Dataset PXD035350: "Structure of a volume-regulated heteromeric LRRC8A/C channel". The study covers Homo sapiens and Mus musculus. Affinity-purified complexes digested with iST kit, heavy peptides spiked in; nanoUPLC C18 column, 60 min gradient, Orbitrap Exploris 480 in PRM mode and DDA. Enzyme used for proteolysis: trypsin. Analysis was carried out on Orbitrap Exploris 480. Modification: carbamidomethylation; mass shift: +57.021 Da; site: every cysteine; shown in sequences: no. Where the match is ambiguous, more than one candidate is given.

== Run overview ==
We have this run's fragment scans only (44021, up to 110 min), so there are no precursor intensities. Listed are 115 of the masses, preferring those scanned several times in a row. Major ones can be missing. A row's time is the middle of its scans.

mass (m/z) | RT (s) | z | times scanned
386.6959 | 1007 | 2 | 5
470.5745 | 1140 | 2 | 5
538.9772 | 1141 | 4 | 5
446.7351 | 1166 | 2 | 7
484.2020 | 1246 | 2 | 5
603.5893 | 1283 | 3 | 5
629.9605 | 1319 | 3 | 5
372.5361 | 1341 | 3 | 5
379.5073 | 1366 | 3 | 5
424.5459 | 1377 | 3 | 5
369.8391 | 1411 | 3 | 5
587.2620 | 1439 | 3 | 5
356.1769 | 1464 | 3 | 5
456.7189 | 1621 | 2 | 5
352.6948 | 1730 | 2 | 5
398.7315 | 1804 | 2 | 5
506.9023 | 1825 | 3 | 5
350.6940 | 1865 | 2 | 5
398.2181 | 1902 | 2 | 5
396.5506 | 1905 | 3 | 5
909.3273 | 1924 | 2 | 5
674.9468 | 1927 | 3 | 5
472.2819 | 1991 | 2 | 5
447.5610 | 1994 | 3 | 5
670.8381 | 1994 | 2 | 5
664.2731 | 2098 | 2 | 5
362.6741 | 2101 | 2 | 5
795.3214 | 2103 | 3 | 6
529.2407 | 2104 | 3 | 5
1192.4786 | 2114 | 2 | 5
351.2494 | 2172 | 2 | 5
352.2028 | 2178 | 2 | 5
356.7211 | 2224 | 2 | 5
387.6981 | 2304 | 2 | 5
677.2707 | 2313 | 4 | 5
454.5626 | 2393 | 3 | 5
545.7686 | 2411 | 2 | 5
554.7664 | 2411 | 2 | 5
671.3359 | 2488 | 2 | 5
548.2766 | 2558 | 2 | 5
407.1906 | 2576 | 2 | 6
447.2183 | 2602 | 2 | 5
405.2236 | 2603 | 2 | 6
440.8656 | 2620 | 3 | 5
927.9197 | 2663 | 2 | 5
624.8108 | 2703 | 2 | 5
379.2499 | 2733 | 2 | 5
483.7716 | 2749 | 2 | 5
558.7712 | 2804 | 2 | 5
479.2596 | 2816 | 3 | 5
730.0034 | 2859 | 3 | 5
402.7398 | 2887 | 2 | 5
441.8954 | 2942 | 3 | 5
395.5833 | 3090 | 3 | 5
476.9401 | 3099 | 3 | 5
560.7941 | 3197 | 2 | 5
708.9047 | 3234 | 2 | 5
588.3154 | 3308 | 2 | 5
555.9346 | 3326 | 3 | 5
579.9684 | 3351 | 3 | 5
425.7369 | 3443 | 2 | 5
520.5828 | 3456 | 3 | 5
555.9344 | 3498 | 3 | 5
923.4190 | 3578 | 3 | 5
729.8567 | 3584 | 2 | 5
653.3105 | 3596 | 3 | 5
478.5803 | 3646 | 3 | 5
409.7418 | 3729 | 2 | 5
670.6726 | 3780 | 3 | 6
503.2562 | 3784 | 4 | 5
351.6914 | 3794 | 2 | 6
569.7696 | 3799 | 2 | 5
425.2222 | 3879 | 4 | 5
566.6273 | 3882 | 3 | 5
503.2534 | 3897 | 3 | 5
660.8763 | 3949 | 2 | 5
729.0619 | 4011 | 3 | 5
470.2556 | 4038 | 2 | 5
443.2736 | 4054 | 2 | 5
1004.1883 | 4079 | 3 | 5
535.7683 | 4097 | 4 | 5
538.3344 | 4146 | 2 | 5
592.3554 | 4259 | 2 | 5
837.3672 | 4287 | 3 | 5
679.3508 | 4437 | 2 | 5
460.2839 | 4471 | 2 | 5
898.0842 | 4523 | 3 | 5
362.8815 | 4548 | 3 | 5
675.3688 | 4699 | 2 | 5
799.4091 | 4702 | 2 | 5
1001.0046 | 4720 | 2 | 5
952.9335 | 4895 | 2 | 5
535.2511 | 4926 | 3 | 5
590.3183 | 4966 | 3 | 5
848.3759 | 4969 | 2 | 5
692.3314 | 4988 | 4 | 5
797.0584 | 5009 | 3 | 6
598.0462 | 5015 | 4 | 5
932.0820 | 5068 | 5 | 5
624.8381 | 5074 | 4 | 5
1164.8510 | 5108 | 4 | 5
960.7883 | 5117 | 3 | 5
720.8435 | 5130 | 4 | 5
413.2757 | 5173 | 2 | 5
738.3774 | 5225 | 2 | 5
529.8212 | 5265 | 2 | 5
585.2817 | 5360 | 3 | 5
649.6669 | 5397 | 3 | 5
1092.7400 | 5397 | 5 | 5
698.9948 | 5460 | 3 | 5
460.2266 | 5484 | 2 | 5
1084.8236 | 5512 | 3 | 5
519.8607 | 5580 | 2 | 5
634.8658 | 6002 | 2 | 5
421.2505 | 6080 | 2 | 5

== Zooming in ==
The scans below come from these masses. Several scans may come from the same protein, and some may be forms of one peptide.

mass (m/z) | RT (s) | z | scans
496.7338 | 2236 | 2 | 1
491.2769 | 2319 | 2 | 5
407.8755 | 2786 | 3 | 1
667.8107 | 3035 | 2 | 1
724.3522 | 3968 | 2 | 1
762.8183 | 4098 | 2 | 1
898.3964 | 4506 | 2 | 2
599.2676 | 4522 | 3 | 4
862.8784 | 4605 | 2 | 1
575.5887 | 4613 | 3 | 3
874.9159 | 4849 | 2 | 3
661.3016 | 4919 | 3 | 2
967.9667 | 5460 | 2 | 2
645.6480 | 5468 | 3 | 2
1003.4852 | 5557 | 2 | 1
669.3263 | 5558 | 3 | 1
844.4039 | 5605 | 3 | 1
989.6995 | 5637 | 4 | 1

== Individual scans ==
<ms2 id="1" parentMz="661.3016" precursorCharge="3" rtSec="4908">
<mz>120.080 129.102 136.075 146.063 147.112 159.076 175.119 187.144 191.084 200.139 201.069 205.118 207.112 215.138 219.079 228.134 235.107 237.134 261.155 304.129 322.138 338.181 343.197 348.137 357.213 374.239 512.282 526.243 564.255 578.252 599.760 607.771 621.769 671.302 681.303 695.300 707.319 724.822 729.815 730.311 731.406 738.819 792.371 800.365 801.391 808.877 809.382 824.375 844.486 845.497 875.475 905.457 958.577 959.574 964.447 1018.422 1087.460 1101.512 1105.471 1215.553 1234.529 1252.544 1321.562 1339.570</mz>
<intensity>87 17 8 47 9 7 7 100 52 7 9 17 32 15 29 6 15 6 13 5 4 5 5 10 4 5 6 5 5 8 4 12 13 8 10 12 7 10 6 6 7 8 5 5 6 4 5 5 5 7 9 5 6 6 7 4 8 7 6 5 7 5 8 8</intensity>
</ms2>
Rank 1: MSFSSNLNHYGMTHVASV 0.90
Identified fragments:
immonium F: 120.080
immonium Y: 136.075
a2: 191.084
b2-H2O: 201.069
y2: 205.118
b2: 219.079
int. SFS-H2O: 304.129
int. SFS: 322.138
int. THV: 338.181
b3-H2O: 348.137
y4-H2O: 357.213
y5: 512.282
y15-NH3++: 800.365
y8: 801.391
y15++: 808.877
y15++ isotope: 809.382
y9: 964.447
y10: 1101.512
y11: 1215.553

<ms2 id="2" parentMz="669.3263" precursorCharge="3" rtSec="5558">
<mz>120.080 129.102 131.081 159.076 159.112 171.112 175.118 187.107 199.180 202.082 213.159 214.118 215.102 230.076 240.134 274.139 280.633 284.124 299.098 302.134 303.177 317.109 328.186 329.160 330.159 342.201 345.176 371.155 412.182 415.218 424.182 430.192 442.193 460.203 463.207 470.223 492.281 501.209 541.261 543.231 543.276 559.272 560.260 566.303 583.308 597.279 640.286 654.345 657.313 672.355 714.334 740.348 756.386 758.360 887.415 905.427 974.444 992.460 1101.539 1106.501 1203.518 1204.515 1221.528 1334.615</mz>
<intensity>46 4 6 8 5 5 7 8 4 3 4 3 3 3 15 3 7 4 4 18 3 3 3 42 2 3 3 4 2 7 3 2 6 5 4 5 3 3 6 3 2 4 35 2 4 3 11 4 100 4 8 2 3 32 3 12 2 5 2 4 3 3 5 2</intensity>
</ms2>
Rank 1: ASVSDVLLDNSFTPPCQR 0.99
Identified fragments:
immonium F: 120.080
a2: 131.081
b2: 159.076
int. SV-CO: 159.112
y1: 175.118
int. SV: 187.107
int. NS: 202.082
int. VL: 213.159
int. DV: 215.102
int. DN: 230.076
b3-H2O: 240.134
int. SVS: 274.139
y4++: 280.633
int. VSD-H2O: 284.124
int. DNS-H2O: 299.098
int. VSD: 302.134
y2: 303.177
int. DNS: 317.109
int. DVL: 328.186
y5++: 329.160
int. LLD: 342.201
b4: 345.176
int. SDVL: 415.218
int. LDNS: 430.192
b5-H2O: 442.193
b5: 460.203
y3: 463.207
b6-H2O: 541.261
y4-NH3: 543.231
b6: 559.272
y4: 560.260
y5-NH3: 640.286
b7-H2O: 654.345
y5: 657.313
b7: 672.355
y6-H2O: 740.348
y6: 758.360
y7-H2O: 887.415
y7: 905.427
y8-H2O: 974.444
y8: 992.460
b11: 1101.539
y9: 1106.501
y10-H2O: 1203.518
y10-H2O isotope: 1204.515
y10: 1221.528
y11: 1334.615

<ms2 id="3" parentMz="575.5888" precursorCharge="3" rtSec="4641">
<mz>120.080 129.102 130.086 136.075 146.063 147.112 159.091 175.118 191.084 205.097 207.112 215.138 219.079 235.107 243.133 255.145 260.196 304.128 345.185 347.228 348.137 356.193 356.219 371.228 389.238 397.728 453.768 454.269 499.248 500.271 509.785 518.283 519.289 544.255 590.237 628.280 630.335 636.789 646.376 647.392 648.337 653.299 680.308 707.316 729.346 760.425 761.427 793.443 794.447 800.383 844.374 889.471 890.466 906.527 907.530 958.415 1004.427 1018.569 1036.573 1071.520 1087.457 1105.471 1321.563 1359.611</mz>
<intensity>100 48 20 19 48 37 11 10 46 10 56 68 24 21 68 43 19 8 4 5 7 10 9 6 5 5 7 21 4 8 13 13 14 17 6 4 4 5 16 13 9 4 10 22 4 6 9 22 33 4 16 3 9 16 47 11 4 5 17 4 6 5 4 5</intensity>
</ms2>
Compared with scan 1, the neutral mass is about 257.14 Da lighter. The peaks in common include that scan's b2. Shifted by that mass: that scan's y5 to 255.145 (y2 here), y8 to 544.255 (y5 here), y9 to 707.316 (y6 here), y10 to 844.374 (y7 here), y11 to 958.415 (y8 here).
Rank 1: MSFSSNLNHYGMTHV 0.99
Identified fragments:
immonium F: 120.080
immonium Y: 136.075
a2: 191.084
b2: 219.079
y2: 255.145
b3-H2O: 348.137
y3: 356.193
y5: 544.255
y11-NH3++: 628.280
y11++: 636.789
y12++: 680.308
y6: 707.316
y7: 844.374
y8: 958.415
y12: 1359.611

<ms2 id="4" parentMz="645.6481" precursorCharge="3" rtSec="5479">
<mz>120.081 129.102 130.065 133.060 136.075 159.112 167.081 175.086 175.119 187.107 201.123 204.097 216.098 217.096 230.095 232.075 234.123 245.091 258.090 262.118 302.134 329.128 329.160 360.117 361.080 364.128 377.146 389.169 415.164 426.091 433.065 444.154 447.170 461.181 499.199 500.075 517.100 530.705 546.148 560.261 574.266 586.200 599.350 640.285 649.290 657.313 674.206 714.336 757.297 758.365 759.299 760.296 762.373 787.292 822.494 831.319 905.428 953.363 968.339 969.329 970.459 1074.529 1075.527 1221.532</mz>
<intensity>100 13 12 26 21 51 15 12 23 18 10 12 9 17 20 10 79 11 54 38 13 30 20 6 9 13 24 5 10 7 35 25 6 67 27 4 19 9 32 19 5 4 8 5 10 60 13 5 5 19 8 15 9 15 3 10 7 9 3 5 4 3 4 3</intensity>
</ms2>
Relative to scan 2, the neutral mass is about 71.03 Da lighter. Shared peaks include that scan's y1, y4, y5, y5++, y6, y7 and y10. Shifted by that mass: scan 2's b5 to 389.169 (b4 here).
Rank 1: SVSDVLLDNSFTPPCQR 0.99
Identified fragments:
immonium F: 120.081
a2: 159.112
y1: 175.119
b2: 187.107
int. VSD: 302.134
y5++: 329.160
b4: 389.169
y4: 560.261
y5-NH3: 640.285
y5: 657.313
y6: 758.365
y7: 905.428
y10: 1221.532

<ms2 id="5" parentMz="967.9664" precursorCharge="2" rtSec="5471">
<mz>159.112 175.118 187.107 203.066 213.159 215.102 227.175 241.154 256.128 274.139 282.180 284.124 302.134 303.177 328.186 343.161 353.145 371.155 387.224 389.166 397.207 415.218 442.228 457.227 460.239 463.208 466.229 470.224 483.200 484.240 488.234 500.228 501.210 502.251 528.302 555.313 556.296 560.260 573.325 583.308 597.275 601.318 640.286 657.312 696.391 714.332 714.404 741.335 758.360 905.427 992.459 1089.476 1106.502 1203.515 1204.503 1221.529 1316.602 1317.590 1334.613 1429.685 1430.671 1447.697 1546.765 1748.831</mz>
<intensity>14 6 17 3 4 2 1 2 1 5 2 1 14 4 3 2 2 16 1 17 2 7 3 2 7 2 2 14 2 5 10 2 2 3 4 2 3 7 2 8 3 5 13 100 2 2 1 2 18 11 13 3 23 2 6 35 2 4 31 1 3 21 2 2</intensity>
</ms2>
Same neutral mass as scan 4, at another charge and at about the same time. The peaks in common include that scan's b2, b4, y1, y4, y5, y6, y7 and y10.
Rank 1: SVSDVLLDNSFTPPCQR 0.99
Identified fragments:
a2: 159.112
y1: 175.118
b2: 187.107
int. SD: 203.066
int. VL: 213.159
int. DV: 215.102
int. LL: 227.175
b3-H2O: 256.128
b3: 274.139
int. VSD-H2O: 284.124
int. VSD: 302.134
y2: 303.177
int. DVL: 328.186
int. LDN: 343.161
b4-H2O: 371.155
b4: 389.166
int. SDVL: 415.218
a5: 460.239
y3: 463.208
b5-H2O: 470.224
int. PPCQ: 483.200
b5: 488.234
y4: 560.260
a6: 573.325
b6-H2O: 583.308
b6: 601.318
y5-NH3: 640.286
y5: 657.312
b7-H2O: 696.391
b7: 714.404
y6-NH3: 741.335
y6: 758.360
y7: 905.427
y8: 992.459
y9-NH3: 1089.476
y9: 1106.502
y10-H2O: 1203.515
y10-NH3: 1204.503
y10: 1221.529
y11-H2O: 1316.602
y11-NH3: 1317.590
y11: 1334.613
y12-H2O: 1429.685
y12-NH3: 1430.671
y12: 1447.697
y13: 1546.765
y15: 1748.831

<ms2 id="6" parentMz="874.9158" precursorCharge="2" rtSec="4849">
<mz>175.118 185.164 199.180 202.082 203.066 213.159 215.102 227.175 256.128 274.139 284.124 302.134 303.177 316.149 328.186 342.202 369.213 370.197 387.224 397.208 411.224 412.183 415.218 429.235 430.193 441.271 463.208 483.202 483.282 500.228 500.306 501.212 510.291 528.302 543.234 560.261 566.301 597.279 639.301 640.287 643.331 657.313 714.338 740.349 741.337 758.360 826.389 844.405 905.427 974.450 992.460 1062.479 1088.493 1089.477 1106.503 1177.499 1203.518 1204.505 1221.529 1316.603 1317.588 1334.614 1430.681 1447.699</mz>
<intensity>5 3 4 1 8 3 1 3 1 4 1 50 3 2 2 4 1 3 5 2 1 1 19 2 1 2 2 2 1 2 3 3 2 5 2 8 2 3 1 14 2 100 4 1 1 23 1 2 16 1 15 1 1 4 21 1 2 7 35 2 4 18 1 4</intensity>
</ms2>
Against scan 5, the neutral mass is about 186.10 Da lighter. Shared peaks include scan 5's y5, y6, y7, y8, y9, y10, y11 and y12. Moved by the same mass: that scan's b4 to 203.066 (b2 here), b5 to 302.134 (b3 here), b6 to 415.218 (b4 here), b7 to 528.302 (b5 here).
Rank 1: SDVLLDNSFTPPCQR 0.99
Identified fragments:
y1: 175.118
int. VL-CO: 185.164
int. LL-CO: 199.180
int. NS: 202.082
b2: 203.066
int. VL: 213.159
int. DV: 215.102
int. LL: 227.175
a3: 274.139
b3-H2O: 284.124
b3: 302.134
y2: 303.177
int. DVL: 328.186
int. LLD: 342.202
a4: 387.224
b4-H2O: 397.208
b4: 415.218
int. LDNS: 430.193
int. DVLL: 441.271
y3: 463.208
int. PPCQ: 483.202
a5: 500.306
b5-H2O: 510.291
b5: 528.302
y4-NH3: 543.234
y4: 560.261
y5-NH3: 640.287
b6: 643.331
y5: 657.313
b7-NH3: 740.349
y6-NH3: 741.337
y6: 758.360
b8-H2O: 826.389
b8: 844.405
y7: 905.427
b9-NH3: 974.450
y8: 992.460
y9-H2O: 1088.493
y9-NH3: 1089.477
y9: 1106.503
y10-H2O: 1203.518
y10-NH3: 1204.505
y10: 1221.529
y11-H2O: 1316.603
y11-NH3: 1317.588
y11: 1334.614
y12-NH3: 1430.681
y12: 1447.699

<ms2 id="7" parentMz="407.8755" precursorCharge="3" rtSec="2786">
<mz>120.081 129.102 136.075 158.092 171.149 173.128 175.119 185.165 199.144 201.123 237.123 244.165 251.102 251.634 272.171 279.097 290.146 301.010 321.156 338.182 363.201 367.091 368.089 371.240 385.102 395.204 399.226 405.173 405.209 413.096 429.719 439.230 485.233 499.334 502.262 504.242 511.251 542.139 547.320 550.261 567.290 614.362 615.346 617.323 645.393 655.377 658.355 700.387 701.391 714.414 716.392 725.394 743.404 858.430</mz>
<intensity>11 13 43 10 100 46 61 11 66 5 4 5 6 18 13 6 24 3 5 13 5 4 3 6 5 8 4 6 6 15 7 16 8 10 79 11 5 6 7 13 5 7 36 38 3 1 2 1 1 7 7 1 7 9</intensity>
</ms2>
Rank 1: SLYDEDKVPR 0.99
Identified fragments:
immonium Y: 136.075
y1-NH3: 158.092
a2: 173.128
y1: 175.119
b2: 201.123
y2: 272.171
y6-H2O++: 363.201
y3: 371.240
y7++: 429.719
y4: 499.334
y8++: 511.251
y5: 614.362
y6-H2O: 725.394
y6: 743.404
y7: 858.430

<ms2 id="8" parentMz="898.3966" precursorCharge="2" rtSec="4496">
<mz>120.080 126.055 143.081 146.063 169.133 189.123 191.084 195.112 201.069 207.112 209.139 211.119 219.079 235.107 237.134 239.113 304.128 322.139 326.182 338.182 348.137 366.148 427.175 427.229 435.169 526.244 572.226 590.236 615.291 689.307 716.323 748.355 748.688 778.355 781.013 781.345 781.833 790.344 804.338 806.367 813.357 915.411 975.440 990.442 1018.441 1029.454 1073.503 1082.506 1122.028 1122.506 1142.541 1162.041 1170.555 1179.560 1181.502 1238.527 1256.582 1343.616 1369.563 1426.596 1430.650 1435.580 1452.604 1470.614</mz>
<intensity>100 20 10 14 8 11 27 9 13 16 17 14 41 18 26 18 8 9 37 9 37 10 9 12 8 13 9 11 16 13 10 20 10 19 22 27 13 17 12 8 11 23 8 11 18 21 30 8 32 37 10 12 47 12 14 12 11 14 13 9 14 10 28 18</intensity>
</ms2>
Compared with scan 3, this peptide measures about 71.03 Da heavier. The peaks in common include scan 3's b2. Shifted by that mass: scan 3's y2 to 326.182 (y3 here), y3 to 427.229 (y4 here), y5 to 615.291 (y6 here), y6 to 778.355 (y7 here), y7 to 915.411 (y8 here).
Rank 1: MSFSSNLNHYGMTHVA 0.99
Identified fragments:
immonium F: 120.080
y2: 189.123
a2: 191.084
b2-H2O: 201.069
int. SF-CO: 207.112
int. HV-CO: 209.139
int. TH-CO: 211.119
b2: 219.079
int. SF: 235.107
int. HV: 237.134
int. TH: 239.113
int. SFS-H2O: 304.128
int. SFS: 322.139
y3: 326.182
int. THV: 338.182
b3-H2O: 348.137
b3: 366.148
int. GMTH: 427.175
y4: 427.229
b4-H2O: 435.169
y6: 615.291
y7: 778.355
b14++: 804.338
y8: 915.411
a9: 990.442
b9: 1018.441
y9: 1029.454
y10: 1142.541
b10: 1181.502
b11: 1238.527
y11: 1256.582
y12: 1343.616
b12: 1369.563
y13: 1430.650
b13-H2O: 1452.604
b13: 1470.614

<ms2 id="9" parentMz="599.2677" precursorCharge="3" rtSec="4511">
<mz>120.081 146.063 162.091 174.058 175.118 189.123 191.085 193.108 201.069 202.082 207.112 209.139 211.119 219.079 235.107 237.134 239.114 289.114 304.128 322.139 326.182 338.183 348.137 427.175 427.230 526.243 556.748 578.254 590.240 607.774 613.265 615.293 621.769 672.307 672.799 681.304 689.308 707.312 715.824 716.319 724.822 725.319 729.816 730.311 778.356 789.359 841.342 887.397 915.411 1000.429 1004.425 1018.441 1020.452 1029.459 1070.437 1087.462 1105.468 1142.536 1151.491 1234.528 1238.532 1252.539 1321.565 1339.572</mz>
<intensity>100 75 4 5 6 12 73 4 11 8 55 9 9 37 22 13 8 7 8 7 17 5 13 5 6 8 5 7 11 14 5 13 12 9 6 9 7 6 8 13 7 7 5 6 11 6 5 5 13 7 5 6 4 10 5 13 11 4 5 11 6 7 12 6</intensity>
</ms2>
Same neutral mass as scan 8, at another charge and at about the same time. Recurring here: that scan's y2, y3, y4, y6, y7, y8, y9 and y10.
Rank 1: MSFSSNLNHYGMTHVA 0.99
Identified fragments:
immonium F: 120.081
y2: 189.123
a2: 191.085
b2-H2O: 201.069
int. SN: 202.082
int. SF-CO: 207.112
int. HV-CO: 209.139
int. TH-CO: 211.119
b2: 219.079
int. SF: 235.107
int. HV: 237.134
int. TH: 239.114
int. SSN: 289.114
int. SFS-H2O: 304.128
int. SFS: 322.139
y3: 326.182
int. THV: 338.183
b3-H2O: 348.137
int. GMTH: 427.175
y4: 427.230
y6: 615.293
y12++: 672.307
y13-NH3++: 707.312
y13++: 715.824
y7: 778.356
y14++: 789.359
y8: 915.411
b9-H2O: 1000.429
b9: 1018.441
y9: 1029.459
y10: 1142.536
b11: 1238.532

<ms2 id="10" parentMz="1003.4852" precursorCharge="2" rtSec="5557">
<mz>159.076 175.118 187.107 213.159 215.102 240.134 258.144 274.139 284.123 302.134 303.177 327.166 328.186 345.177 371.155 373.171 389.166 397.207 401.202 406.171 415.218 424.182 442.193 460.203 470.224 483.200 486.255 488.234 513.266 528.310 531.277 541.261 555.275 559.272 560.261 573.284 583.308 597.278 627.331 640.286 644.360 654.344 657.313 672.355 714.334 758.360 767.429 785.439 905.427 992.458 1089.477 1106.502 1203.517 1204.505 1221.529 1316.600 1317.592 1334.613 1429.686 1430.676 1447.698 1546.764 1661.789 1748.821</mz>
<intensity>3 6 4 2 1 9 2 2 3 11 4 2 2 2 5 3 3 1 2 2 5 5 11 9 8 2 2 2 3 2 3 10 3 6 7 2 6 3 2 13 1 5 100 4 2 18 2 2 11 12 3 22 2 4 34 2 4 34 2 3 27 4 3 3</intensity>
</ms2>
The same neutral mass as scan 2, at another charge and at about the same time. Shared peaks include scan 2's y4, y5, y6, y7, y8, y9, y10 and y11.
Rank 1: ASVSDVLLDNSFTPPCQR 0.99
Identified fragments:
b2: 159.076
y1: 175.118
int. SV: 187.107
int. VL: 213.159
int. DV: 215.102
b3-H2O: 240.134
b3: 258.144
int. SVS: 274.139
int. VSD-H2O: 284.123
int. VSD: 302.134
y2: 303.177
b4-H2O: 327.166
int. DVL: 328.186
b4: 345.177
int. SVSD: 389.166
int. VSDV: 401.202
int. SDVL: 415.218
b5-H2O: 442.193
b5: 460.203
int. PPCQ: 483.200
a6: 531.277
b6-H2O: 541.261
b6: 559.272
y4: 560.261
y5-NH3: 640.286
a7: 644.360
b7-H2O: 654.344
y5: 657.313
b7: 672.355
y6: 758.360
b8-H2O: 767.429
b8: 785.439
y7: 905.427
y8: 992.458
y9-NH3: 1089.477
y9: 1106.502
y10-H2O: 1203.517
y10-NH3: 1204.505
y10: 1221.529
y11-H2O: 1316.600
y11-NH3: 1317.592
y11: 1334.613
b14-NH3: 1429.686
y12-NH3: 1430.676
y12: 1447.698
y13: 1546.764
y14: 1661.789
y15: 1748.821

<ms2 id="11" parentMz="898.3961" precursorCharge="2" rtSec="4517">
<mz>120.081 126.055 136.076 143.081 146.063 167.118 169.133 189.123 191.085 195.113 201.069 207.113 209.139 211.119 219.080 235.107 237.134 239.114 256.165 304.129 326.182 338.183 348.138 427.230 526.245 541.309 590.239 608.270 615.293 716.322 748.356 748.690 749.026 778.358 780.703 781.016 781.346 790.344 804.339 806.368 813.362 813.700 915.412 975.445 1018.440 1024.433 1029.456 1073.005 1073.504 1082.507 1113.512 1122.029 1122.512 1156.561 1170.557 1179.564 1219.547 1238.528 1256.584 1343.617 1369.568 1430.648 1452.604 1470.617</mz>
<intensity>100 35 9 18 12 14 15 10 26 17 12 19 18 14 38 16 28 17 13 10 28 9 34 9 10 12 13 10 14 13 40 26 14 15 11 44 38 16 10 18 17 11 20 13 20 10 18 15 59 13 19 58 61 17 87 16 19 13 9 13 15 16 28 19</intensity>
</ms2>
The same precursor as scan 8 and at about the same time. Recurring here: scan 8's y4, y6, y7, y8, y9, y11, y12 and y13.
Rank 1: MSFSSNLNHYGMTHVA 0.99
Identified fragments:
immonium F: 120.081
immonium Y: 136.076
y2: 189.123
a2: 191.085
b2-H2O: 201.069
b2: 219.080
y3: 326.182
int. THV: 338.183
b3-H2O: 348.138
y4: 427.230
y6: 615.293
y7: 778.358
b14++: 804.339
y8: 915.412
b9: 1018.440
y9: 1029.456
b11: 1238.528
y11: 1256.584
y12: 1343.617
b12: 1369.568
y13: 1430.648
b13-H2O: 1452.604
b13: 1470.617

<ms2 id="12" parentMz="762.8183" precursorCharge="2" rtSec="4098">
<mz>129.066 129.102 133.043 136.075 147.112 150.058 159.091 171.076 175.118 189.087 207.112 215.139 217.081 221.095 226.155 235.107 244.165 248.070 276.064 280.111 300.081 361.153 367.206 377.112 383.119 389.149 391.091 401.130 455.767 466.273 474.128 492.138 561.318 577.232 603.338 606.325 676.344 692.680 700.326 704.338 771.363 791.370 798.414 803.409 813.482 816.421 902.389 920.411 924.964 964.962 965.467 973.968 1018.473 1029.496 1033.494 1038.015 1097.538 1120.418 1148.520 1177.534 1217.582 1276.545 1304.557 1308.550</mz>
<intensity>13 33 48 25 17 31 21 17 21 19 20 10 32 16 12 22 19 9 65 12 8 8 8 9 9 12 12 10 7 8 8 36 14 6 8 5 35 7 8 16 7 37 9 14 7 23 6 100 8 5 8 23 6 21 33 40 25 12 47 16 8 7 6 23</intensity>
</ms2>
Rank 1: TDCDIEDDRLAAM 0.99
Identified fragments:
immonium C(cam): 133.043
y1: 150.058
a2: 189.087
b2: 217.081
y2: 221.095
b3: 377.112
int. CDI: 389.149
int. DCD: 391.091
b4-H2O: 474.128
b4: 492.138
y5: 561.318
y6: 676.344
y7: 791.370
y8: 920.411
y9: 1033.494
b9: 1120.418
y10: 1148.520
y11: 1308.550

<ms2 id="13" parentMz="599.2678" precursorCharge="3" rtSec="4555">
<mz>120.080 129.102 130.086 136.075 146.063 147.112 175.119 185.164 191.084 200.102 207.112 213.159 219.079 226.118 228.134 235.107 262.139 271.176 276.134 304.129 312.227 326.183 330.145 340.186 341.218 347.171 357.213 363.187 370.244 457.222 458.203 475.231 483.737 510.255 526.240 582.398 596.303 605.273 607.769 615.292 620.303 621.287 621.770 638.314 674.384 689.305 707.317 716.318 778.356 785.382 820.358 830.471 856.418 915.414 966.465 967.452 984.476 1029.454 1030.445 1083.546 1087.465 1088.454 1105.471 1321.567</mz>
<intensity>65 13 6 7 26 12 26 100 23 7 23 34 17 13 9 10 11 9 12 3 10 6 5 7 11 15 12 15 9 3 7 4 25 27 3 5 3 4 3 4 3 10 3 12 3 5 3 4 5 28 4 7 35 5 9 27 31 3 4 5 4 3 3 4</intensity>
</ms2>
Same precursor as scan 9. The peaks in common include scan 9's b2, y3, y6, y7, y8 and y9.
Rank 1: MSFSSNLNHYGMTHVA 0.90
Identified fragments:
immonium F: 120.080
immonium Y: 136.075
a2: 191.084
b2: 219.079
y3: 326.183
y6: 615.292
y13-NH3++: 707.317
y7: 778.356
y8: 915.414
y9: 1029.454

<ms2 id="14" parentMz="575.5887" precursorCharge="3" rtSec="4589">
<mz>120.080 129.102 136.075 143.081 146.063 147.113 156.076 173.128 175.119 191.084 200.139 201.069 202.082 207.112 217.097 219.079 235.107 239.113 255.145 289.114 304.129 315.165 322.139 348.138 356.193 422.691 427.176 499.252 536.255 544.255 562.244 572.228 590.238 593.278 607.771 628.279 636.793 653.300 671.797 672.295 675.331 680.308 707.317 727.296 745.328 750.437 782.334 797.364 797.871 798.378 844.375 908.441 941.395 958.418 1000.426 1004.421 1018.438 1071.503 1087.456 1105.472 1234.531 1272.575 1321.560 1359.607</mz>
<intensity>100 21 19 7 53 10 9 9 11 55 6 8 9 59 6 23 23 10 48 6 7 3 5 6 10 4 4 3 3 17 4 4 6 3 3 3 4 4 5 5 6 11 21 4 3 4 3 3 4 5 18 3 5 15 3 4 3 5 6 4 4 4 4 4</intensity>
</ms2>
The same precursor as scan 3. The peaks in common include that scan's y3, y5, y6, y7, y8, y11++, y12 and y12++.
Rank 1: MSFSSNLNHYGMTHV 0.99
Identified fragments:
immonium F: 120.080
immonium Y: 136.075
a2: 191.084
b2-H2O: 201.069
int. SN: 202.082
int. SF-CO: 207.112
int. SF-H2O: 217.097
b2: 219.079
int. SF: 235.107
int. TH: 239.113
y2: 255.145
int. SSN: 289.114
int. SFS-H2O: 304.129
int. SNL: 315.165
int. SFS: 322.139
b3-H2O: 348.138
y3: 356.193
y7++: 422.691
int. GMTH: 427.176
y9++: 536.255
y5: 544.255
y10++: 593.278
y11-NH3++: 628.279
y11++: 636.793
y12-NH3++: 671.797
y12-NH3++ isotope: 672.295
y12++: 680.308
y6: 707.317
b13-NH3++: 727.296
y13-NH3++: 745.328
y14++: 797.364
y14++ isotope: 797.871
y14++ 2nd isotope: 798.378
y7: 844.375
y8-NH3: 941.395
y8: 958.418
b9-H2O: 1000.426
b9: 1018.438
y9: 1071.503
y11: 1272.575
y12: 1359.607

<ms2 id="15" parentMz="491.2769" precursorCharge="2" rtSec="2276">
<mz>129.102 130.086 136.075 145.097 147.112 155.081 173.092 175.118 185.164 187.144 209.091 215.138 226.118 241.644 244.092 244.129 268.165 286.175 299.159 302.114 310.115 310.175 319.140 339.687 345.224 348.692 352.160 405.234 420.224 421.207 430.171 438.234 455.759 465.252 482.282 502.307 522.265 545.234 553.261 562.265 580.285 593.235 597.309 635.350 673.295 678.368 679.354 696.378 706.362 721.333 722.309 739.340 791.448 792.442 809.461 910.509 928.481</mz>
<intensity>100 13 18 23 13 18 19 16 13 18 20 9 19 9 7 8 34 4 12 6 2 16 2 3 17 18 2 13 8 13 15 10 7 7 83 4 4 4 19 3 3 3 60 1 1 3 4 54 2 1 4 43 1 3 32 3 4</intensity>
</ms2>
Rank 1: ATLVDHGIR 0.99
Identified fragments:
a2: 145.097
b2-H2O: 155.081
b2: 173.092
y1: 175.118
int. TL-CO: 187.144
int. TL: 215.138
y4++: 241.644
b3-H2O: 268.165
b3: 286.175
y5++: 299.159
int. DHG: 310.115
y6-H2O++: 339.687
y3: 345.224
y6++: 348.692
int. VDH: 352.160
y7++: 405.234
y8++: 455.759
y4-NH3: 465.252
y4: 482.282
y5-NH3: 580.285
y5: 597.309
y6-H2O: 678.368
y6-NH3: 679.354
y6: 696.378
y7-H2O: 791.448
y7-NH3: 792.442
y7: 809.461
y8: 910.509
Probable co-eluting peptide: DKWDQYK (2+, m/z 491.73): y1 147.112, b2 244.129, y2 310.175, y3 438.234, b4 545.234, y4 553.261, b5 673.295, y5 739.340

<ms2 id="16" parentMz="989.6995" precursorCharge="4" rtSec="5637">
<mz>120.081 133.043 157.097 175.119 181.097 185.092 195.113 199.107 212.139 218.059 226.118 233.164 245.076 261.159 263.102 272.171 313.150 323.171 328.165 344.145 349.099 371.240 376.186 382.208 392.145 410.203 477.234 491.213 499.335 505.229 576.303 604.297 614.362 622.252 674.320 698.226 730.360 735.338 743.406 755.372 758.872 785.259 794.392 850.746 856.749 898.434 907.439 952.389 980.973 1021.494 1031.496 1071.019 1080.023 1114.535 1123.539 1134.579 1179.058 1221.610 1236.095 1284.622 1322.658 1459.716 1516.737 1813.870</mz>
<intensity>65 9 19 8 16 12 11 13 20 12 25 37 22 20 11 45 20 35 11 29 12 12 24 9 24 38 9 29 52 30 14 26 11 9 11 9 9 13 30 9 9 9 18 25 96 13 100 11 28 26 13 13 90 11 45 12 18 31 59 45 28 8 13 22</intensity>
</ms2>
Relative to scan 7, the neutral mass is about 2734.16 Da heavier. Shared peaks include that scan's y1, y2, y3, y4, y5 and y6.
Rank 1: IFDEVMGCFSDSPPQSPTFPEAGHTSLYDEDKVPR 0.99
Identified fragments:
immonium F: 120.081
immonium C(cam): 133.043
int. SP-CO: 157.097
y1: 175.119
int. PT-H2O: 181.097
int. SP: 185.092
int. PP: 195.113
int. PT: 199.107
int. GC: 218.059
int. PQ: 226.118
a2: 233.164
int. DE: 245.076
b2: 261.159
int. FD: 263.102
y2: 272.171
int. PQS: 313.150
int. PPQ: 323.171
int. DEV: 344.145
int. MGC: 349.099
y3: 371.240
b3: 376.186
int. FDE: 392.145
int. SPPQ: 410.203
a4: 477.234
int. FDEV: 491.213
y4: 499.335
b4: 505.229
a5: 576.303
b5: 604.297
y5: 614.362
y12++: 730.360
b6: 735.338
y6: 743.406
y13++: 758.872
y14++: 794.392
y23+++: 856.749
y16-H2O++: 898.434
y16++: 907.439
b8: 952.389
y17++: 980.973
y8: 1021.494
y18++: 1031.496
y19-H2O++: 1071.019
y19++: 1080.023
y20-H2O++: 1114.535
y20++: 1123.539
y9: 1134.579
y21-NH3++: 1179.058
y10: 1221.610
y22++: 1236.095
y23++: 1284.622
y11: 1322.658
y12: 1459.716
y13: 1516.737
y16: 1813.870

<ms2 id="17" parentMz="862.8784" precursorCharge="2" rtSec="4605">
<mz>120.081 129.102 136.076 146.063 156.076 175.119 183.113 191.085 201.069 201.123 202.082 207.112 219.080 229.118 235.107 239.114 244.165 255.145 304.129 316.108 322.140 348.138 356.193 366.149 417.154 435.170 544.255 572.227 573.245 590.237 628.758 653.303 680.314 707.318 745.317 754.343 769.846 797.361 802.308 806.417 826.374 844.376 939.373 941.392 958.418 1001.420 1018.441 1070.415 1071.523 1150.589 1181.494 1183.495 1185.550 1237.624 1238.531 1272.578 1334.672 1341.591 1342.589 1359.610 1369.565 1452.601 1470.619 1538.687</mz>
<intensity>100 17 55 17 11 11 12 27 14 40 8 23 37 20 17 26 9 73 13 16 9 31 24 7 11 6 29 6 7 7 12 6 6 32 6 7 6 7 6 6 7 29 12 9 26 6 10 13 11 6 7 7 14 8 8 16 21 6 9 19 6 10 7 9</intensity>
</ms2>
Same neutral mass as scan 14, in a different charge state and at about the same time. Recurring here: that scan's y5, y6, y7, y8, y11, y12, y12++ and y14++.
Rank 1: MSFSSNLNHYGMTHV 0.99
Identified fragments:
immonium F: 120.081
immonium Y: 136.076
a2: 191.085
b2-H2O: 201.069
int. SN: 202.082
int. SF-CO: 207.112
b2: 219.080
int. SF: 235.107
int. TH: 239.114
y2: 255.145
int. SFS-H2O: 304.129
int. SFS: 322.140
b3-H2O: 348.138
y3: 356.193
b3: 366.149
b4-H2O: 435.170
y5: 544.255
y12++: 680.314
y6: 707.318
y14++: 797.361
y7-H2O: 826.374
y7: 844.376
y8-NH3: 941.392
y8: 958.418
b9-NH3: 1001.420
b9: 1018.441
b10: 1181.494
y10: 1185.550
b11: 1238.531
y11: 1272.578
y12-H2O: 1341.591
y12-NH3: 1342.589
y12: 1359.610
b12: 1369.565
b13-H2O: 1452.601
b13: 1470.619

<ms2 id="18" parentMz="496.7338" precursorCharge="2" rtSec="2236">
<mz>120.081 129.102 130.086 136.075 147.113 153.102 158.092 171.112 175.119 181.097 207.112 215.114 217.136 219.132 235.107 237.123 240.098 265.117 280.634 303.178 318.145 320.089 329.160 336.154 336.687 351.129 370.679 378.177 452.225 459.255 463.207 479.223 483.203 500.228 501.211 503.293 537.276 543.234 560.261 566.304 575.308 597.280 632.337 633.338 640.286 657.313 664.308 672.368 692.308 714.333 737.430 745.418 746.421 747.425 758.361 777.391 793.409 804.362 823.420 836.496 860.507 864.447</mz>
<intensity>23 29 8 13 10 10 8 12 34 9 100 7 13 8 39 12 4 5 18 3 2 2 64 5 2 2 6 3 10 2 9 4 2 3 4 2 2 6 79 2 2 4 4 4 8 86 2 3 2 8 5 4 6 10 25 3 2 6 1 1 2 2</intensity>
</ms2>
Compared with scan 6, the neutral mass is about 756.36 Da lighter. Shared peaks include scan 6's y1, y2, y3, y4, y5 and y6.
Rank 1: SFTPPCQR 0.99
Identified fragments:
immonium F: 120.081
y1-NH3: 158.092
y1: 175.119
a2: 207.112
b2: 235.107
y4++: 280.634
y2: 303.178
b3-H2O: 318.145
y5++: 329.160
b3: 336.154
y6-H2O++: 370.679
y3: 463.207
int. PPCQ: 483.203
y4-NH3: 543.234
y4: 560.261
y5-NH3: 640.286
y5: 657.313
y6: 758.361

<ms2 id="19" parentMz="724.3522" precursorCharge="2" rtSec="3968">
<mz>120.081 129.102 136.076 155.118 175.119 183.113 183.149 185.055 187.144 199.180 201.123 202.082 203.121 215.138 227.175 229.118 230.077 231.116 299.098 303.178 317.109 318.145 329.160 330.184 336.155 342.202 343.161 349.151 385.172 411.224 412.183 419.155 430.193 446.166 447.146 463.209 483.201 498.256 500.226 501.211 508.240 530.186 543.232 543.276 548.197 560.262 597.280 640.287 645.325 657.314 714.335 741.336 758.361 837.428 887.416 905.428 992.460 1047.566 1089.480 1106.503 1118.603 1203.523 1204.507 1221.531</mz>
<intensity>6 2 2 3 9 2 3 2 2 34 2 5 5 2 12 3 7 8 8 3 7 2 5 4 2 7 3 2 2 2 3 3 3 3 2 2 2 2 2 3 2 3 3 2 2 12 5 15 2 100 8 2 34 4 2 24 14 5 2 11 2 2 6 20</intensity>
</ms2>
Against scan 6, the neutral mass is about 301.13 Da lighter. The peaks in common include that scan's y3, y4, y5, y6, y7, y8, y9 and y10. Moved by the same mass: that scan's b5 to 227.175 (b2 here), b6 to 342.202 (b3 here), b8 to 543.276 (b5 here).
Rank 1: LLDNSFTPPCQR 0.99
Identified fragments:
immonium F: 120.081
y1: 175.119
a2: 199.180
int. LD-CO: 201.123
int. NS: 202.082
b2: 227.175
int. LD: 229.118
int. DN: 230.077
int. DNS-H2O: 299.098
y2: 303.178
int. DNS: 317.109
int. SFT-H2O: 318.145
int. SFT: 336.155
b3: 342.202
int. LDN: 343.161
int. NSF: 349.151
int. LDNS: 430.193
y3: 463.209
int. PPCQ: 483.201
y4-NH3: 543.232
b5: 543.276
y4: 560.262
y5-NH3: 640.287
y5: 657.314
y6-NH3: 741.336
y6: 758.361
y7-H2O: 887.416
y7: 905.428
y8: 992.460
y9-NH3: 1089.480
y9: 1106.503
y10-H2O: 1203.523
y10-NH3: 1204.507
y10: 1221.531

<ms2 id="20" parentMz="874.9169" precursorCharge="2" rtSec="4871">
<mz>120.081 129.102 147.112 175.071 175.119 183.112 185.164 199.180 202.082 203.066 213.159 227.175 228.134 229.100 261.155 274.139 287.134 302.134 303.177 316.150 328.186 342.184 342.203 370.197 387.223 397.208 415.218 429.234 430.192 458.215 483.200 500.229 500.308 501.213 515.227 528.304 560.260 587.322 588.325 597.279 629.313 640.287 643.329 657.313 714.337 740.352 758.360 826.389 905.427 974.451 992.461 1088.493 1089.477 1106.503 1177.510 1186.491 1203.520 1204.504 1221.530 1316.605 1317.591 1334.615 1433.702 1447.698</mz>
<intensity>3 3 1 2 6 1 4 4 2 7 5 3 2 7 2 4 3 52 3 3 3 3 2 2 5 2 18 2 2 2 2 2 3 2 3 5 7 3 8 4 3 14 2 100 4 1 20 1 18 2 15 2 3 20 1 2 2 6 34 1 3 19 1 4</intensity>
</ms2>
Same precursor as scan 6 and at about the same time. The peaks in common include that scan's y5, y6, y7, y8, y9, y10, y11 and y12.
Rank 1: SDVLLDNSFTPPCQR 0.99
Identified fragments:
immonium F: 120.081
a2: 175.071
y1: 175.119
int. VL-CO: 185.164
int. LL-CO: 199.180
int. NS: 202.082
b2: 203.066
int. VL: 213.159
int. LL: 227.175
a3: 274.139
b3: 302.134
y2: 303.177
int. DVL: 328.186
int. LLD: 342.203
a4: 387.223
b4-H2O: 397.208
b4: 415.218
int. LDNS: 430.192
int. PPCQ: 483.200
a5: 500.308
b5: 528.304
y4: 560.260
y5-NH3: 640.287
b6: 643.329
y5: 657.313
b7-NH3: 740.352
y6: 758.360
b8-H2O: 826.389
y7: 905.427
b9-NH3: 974.451
y8: 992.461
y9-H2O: 1088.493
y9-NH3: 1089.477
y9: 1106.503
y10-H2O: 1203.520
y10-NH3: 1204.504
y10: 1221.530
y11-H2O: 1316.605
y11-NH3: 1317.591
y11: 1334.615
y12: 1447.698

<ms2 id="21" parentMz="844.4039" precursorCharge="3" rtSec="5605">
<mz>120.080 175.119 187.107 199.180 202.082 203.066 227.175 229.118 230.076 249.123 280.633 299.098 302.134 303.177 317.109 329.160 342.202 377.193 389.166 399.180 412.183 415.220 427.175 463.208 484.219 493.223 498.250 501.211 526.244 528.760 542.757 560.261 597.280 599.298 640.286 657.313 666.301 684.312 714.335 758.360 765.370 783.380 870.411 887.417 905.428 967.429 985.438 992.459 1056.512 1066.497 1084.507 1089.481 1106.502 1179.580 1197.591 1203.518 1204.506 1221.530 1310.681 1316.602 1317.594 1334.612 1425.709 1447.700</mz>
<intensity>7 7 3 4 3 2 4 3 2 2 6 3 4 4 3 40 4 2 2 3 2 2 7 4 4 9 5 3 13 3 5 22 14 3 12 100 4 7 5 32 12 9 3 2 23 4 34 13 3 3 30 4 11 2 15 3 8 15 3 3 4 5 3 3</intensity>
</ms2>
Relative to scan 2, the neutral mass is about 525.23 Da heavier. Recurring here: that scan's y5, y5++, y6, y7, y8, y9, y10 and y11. Shifted by that mass: that scan's b2 to 684.312 (b7 here), b4 to 870.411 (b9 here), b5 to 985.438 (b10 here), b6 to 1084.507 (b11 here), b7 to 1197.591 (b12 here).
Rank 1: GMTHVASVSDVLLDNSFTPPCQR 0.99
Identified fragments:
immonium F: 120.080
y1: 175.119
int. SV: 187.107
int. LL-CO: 199.180
int. NS: 202.082
int. SD: 203.066
int. LL: 227.175
int. LD: 229.118
int. DN: 230.076
int. FT: 249.123
y4++: 280.633
int. DNS-H2O: 299.098
int. VSD: 302.134
y2: 303.177
int. DNS: 317.109
y5++: 329.160
int. LLD: 342.202
int. SVSD: 389.166
a4: 399.180
int. SDVL: 415.220
b4: 427.175
y3: 463.208
b10-H2O++: 484.219
b10++: 493.223
a5: 498.250
b5: 526.244
b11++: 542.757
y4: 560.261
b6: 597.280
b12++: 599.298
y5-NH3: 640.286
y5: 657.313
b7-H2O: 666.301
b7: 684.312
y6: 758.360
b8-H2O: 765.370
b8: 783.380
b9: 870.411
y7: 905.428
b10-H2O: 967.429
b10: 985.438
y8: 992.459
a11: 1056.512
b11-H2O: 1066.497
b11: 1084.507
y9-NH3: 1089.481
y9: 1106.502
b12-H2O: 1179.580
b12: 1197.591
y10-H2O: 1203.518
y10-NH3: 1204.506
y10: 1221.530
b13: 1310.681
y11-H2O: 1316.602
y11-NH3: 1317.594
y11: 1334.612
b14: 1425.709
y12: 1447.700

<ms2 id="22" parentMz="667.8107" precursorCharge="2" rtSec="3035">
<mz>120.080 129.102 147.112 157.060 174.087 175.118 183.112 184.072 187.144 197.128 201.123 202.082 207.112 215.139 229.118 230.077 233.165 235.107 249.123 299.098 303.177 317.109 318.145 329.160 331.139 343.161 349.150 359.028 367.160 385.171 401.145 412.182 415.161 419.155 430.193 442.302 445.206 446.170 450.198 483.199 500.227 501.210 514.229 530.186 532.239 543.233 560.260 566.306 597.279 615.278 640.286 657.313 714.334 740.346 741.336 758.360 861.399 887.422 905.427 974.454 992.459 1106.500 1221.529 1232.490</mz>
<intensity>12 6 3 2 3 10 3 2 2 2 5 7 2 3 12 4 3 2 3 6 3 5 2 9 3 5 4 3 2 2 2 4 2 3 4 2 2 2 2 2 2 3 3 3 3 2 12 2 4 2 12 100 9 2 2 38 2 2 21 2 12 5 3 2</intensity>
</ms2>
Compared with scan 19, this peptide measures about 113.08 Da lighter. Shared peaks include scan 19's y2, y4, y5, y6, y7, y8, y9 and y10. Shifted by that mass: scan 19's b3 to 229.118 (b2 here), b5 to 430.193 (b4 here).
Rank 1: LDNSFTPPCQR 0.99
Identified fragments:
immonium F: 120.080
int. NS-CO: 174.087
y1: 175.118
int. NS-H2O: 184.072
a2: 201.123
int. NS: 202.082
int. SF-CO: 207.112
b2: 229.118
int. DN: 230.077
int. SF: 235.107
int. FT: 249.123
int. DNS-H2O: 299.098
y2: 303.177
int. DNS: 317.109
y5++: 329.160
int. NSF-H2O: 331.139
b3: 343.161
int. NSF: 349.150
b4-H2O: 412.182
b4: 430.193
int. NSFT: 450.198
int. PPCQ: 483.199
y4-NH3: 543.233
y4: 560.260
y5-NH3: 640.286
y5: 657.313
y6-H2O: 740.346
y6-NH3: 741.336
y6: 758.360
y7-H2O: 887.422
y7: 905.427
y8-H2O: 974.454
y8: 992.459
y9: 1106.500
y10: 1221.529

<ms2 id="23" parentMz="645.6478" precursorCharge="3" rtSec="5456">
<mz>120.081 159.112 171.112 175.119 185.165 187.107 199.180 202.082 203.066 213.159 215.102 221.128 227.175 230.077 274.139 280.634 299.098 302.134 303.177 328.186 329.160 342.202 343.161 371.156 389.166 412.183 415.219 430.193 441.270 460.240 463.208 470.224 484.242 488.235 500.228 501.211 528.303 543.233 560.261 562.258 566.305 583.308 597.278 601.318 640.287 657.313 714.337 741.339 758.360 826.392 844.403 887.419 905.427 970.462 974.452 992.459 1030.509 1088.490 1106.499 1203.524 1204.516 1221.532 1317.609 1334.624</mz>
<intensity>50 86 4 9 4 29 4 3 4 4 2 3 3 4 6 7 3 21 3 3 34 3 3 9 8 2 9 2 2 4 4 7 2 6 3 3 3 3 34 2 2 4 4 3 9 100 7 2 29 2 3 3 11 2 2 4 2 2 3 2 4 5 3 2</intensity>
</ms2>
The same precursor as scan 4 and at about the same time. Shared peaks include that scan's b4, y1, y4, y5, y5++, y6, y7 and y10.
Rank 1: SVSDVLLDNSFTPPCQR 0.99
Identified fragments:
immonium F: 120.081
a2: 159.112
y1: 175.119
int. VL-CO: 185.165
b2: 187.107
int. LL-CO: 199.180
int. NS: 202.082
int. SD: 203.066
int. VL: 213.159
int. DV: 215.102
int. LL: 227.175
int. DN: 230.077
b3: 274.139
y4++: 280.634
int. VSD: 302.134
y2: 303.177
int. DVL: 328.186
y5++: 329.160
int. LLD: 342.202
int. LDN: 343.161
b4-H2O: 371.156
b4: 389.166
int. SDVL: 415.219
int. LDNS: 430.193
int. DVLL: 441.270
a5: 460.240
y3: 463.208
b5-H2O: 470.224
b5: 488.235
y4-NH3: 543.233
y4: 560.261
b6-H2O: 583.308
b6: 601.318
y5-NH3: 640.287
y5: 657.313
y6-NH3: 741.339
y6: 758.360
y7-H2O: 887.419
y7: 905.427
y8-H2O: 974.452
y8: 992.459
b10: 1030.509
y9-H2O: 1088.490
y9: 1106.499
y10-H2O: 1203.524
y10: 1221.532
y11: 1334.624

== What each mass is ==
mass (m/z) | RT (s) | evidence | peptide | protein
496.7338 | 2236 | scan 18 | SFTPPCQR | ACACA
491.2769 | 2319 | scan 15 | ATLVDHGIR | ACACA
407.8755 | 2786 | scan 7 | SLYDEDKVPR | ACACA
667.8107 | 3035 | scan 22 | LDNSFTPPCQR | ACACA
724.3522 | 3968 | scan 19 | LLDNSFTPPCQR | ACACA
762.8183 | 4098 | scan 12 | TDCDIEDDRLAAM | ACACA
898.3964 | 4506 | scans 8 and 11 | MSFSSNLNHYGMTHVA | ACACA
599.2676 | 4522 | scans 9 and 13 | MSFSSNLNHYGMTHVA | ACACA
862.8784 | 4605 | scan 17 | MSFSSNLNHYGMTHV | ACACA
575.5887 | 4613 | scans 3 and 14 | MSFSSNLNHYGMTHV | ACACA
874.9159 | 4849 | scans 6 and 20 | SDVLLDNSFTPPCQR | ACACA
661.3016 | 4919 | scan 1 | MSFSSNLNHYGMTHVASV | ACACA
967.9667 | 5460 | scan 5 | SVSDVLLDNSFTPPCQR | ACACA
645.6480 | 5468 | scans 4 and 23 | SVSDVLLDNSFTPPCQR | ACACA
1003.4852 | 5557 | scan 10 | ASVSDVLLDNSFTPPCQR | ACACA
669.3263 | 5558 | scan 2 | ASVSDVLLDNSFTPPCQR | ACACA
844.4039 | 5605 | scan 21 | GMTHVASVSDVLLDNSFTPPCQR | ACACA
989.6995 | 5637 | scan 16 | IFDEVMGCFSDSPPQSPTFPEAGHTSLYDEDKVPR | ACACA

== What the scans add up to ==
- Scans 1, 2, 3, 4, 5, 6, 7, 8, 9, 10, 11, 12, 13, 14, 15, 16, 17, 18, 19, 20, 21, 22 and 23: 14 peptides of Acetyl-CoA carboxylase 1 (ACACA, Q13085). These scans cover residues 1200-1232, 1248-1282, 1295-1307 and 1317-1325 of its 2346 residues.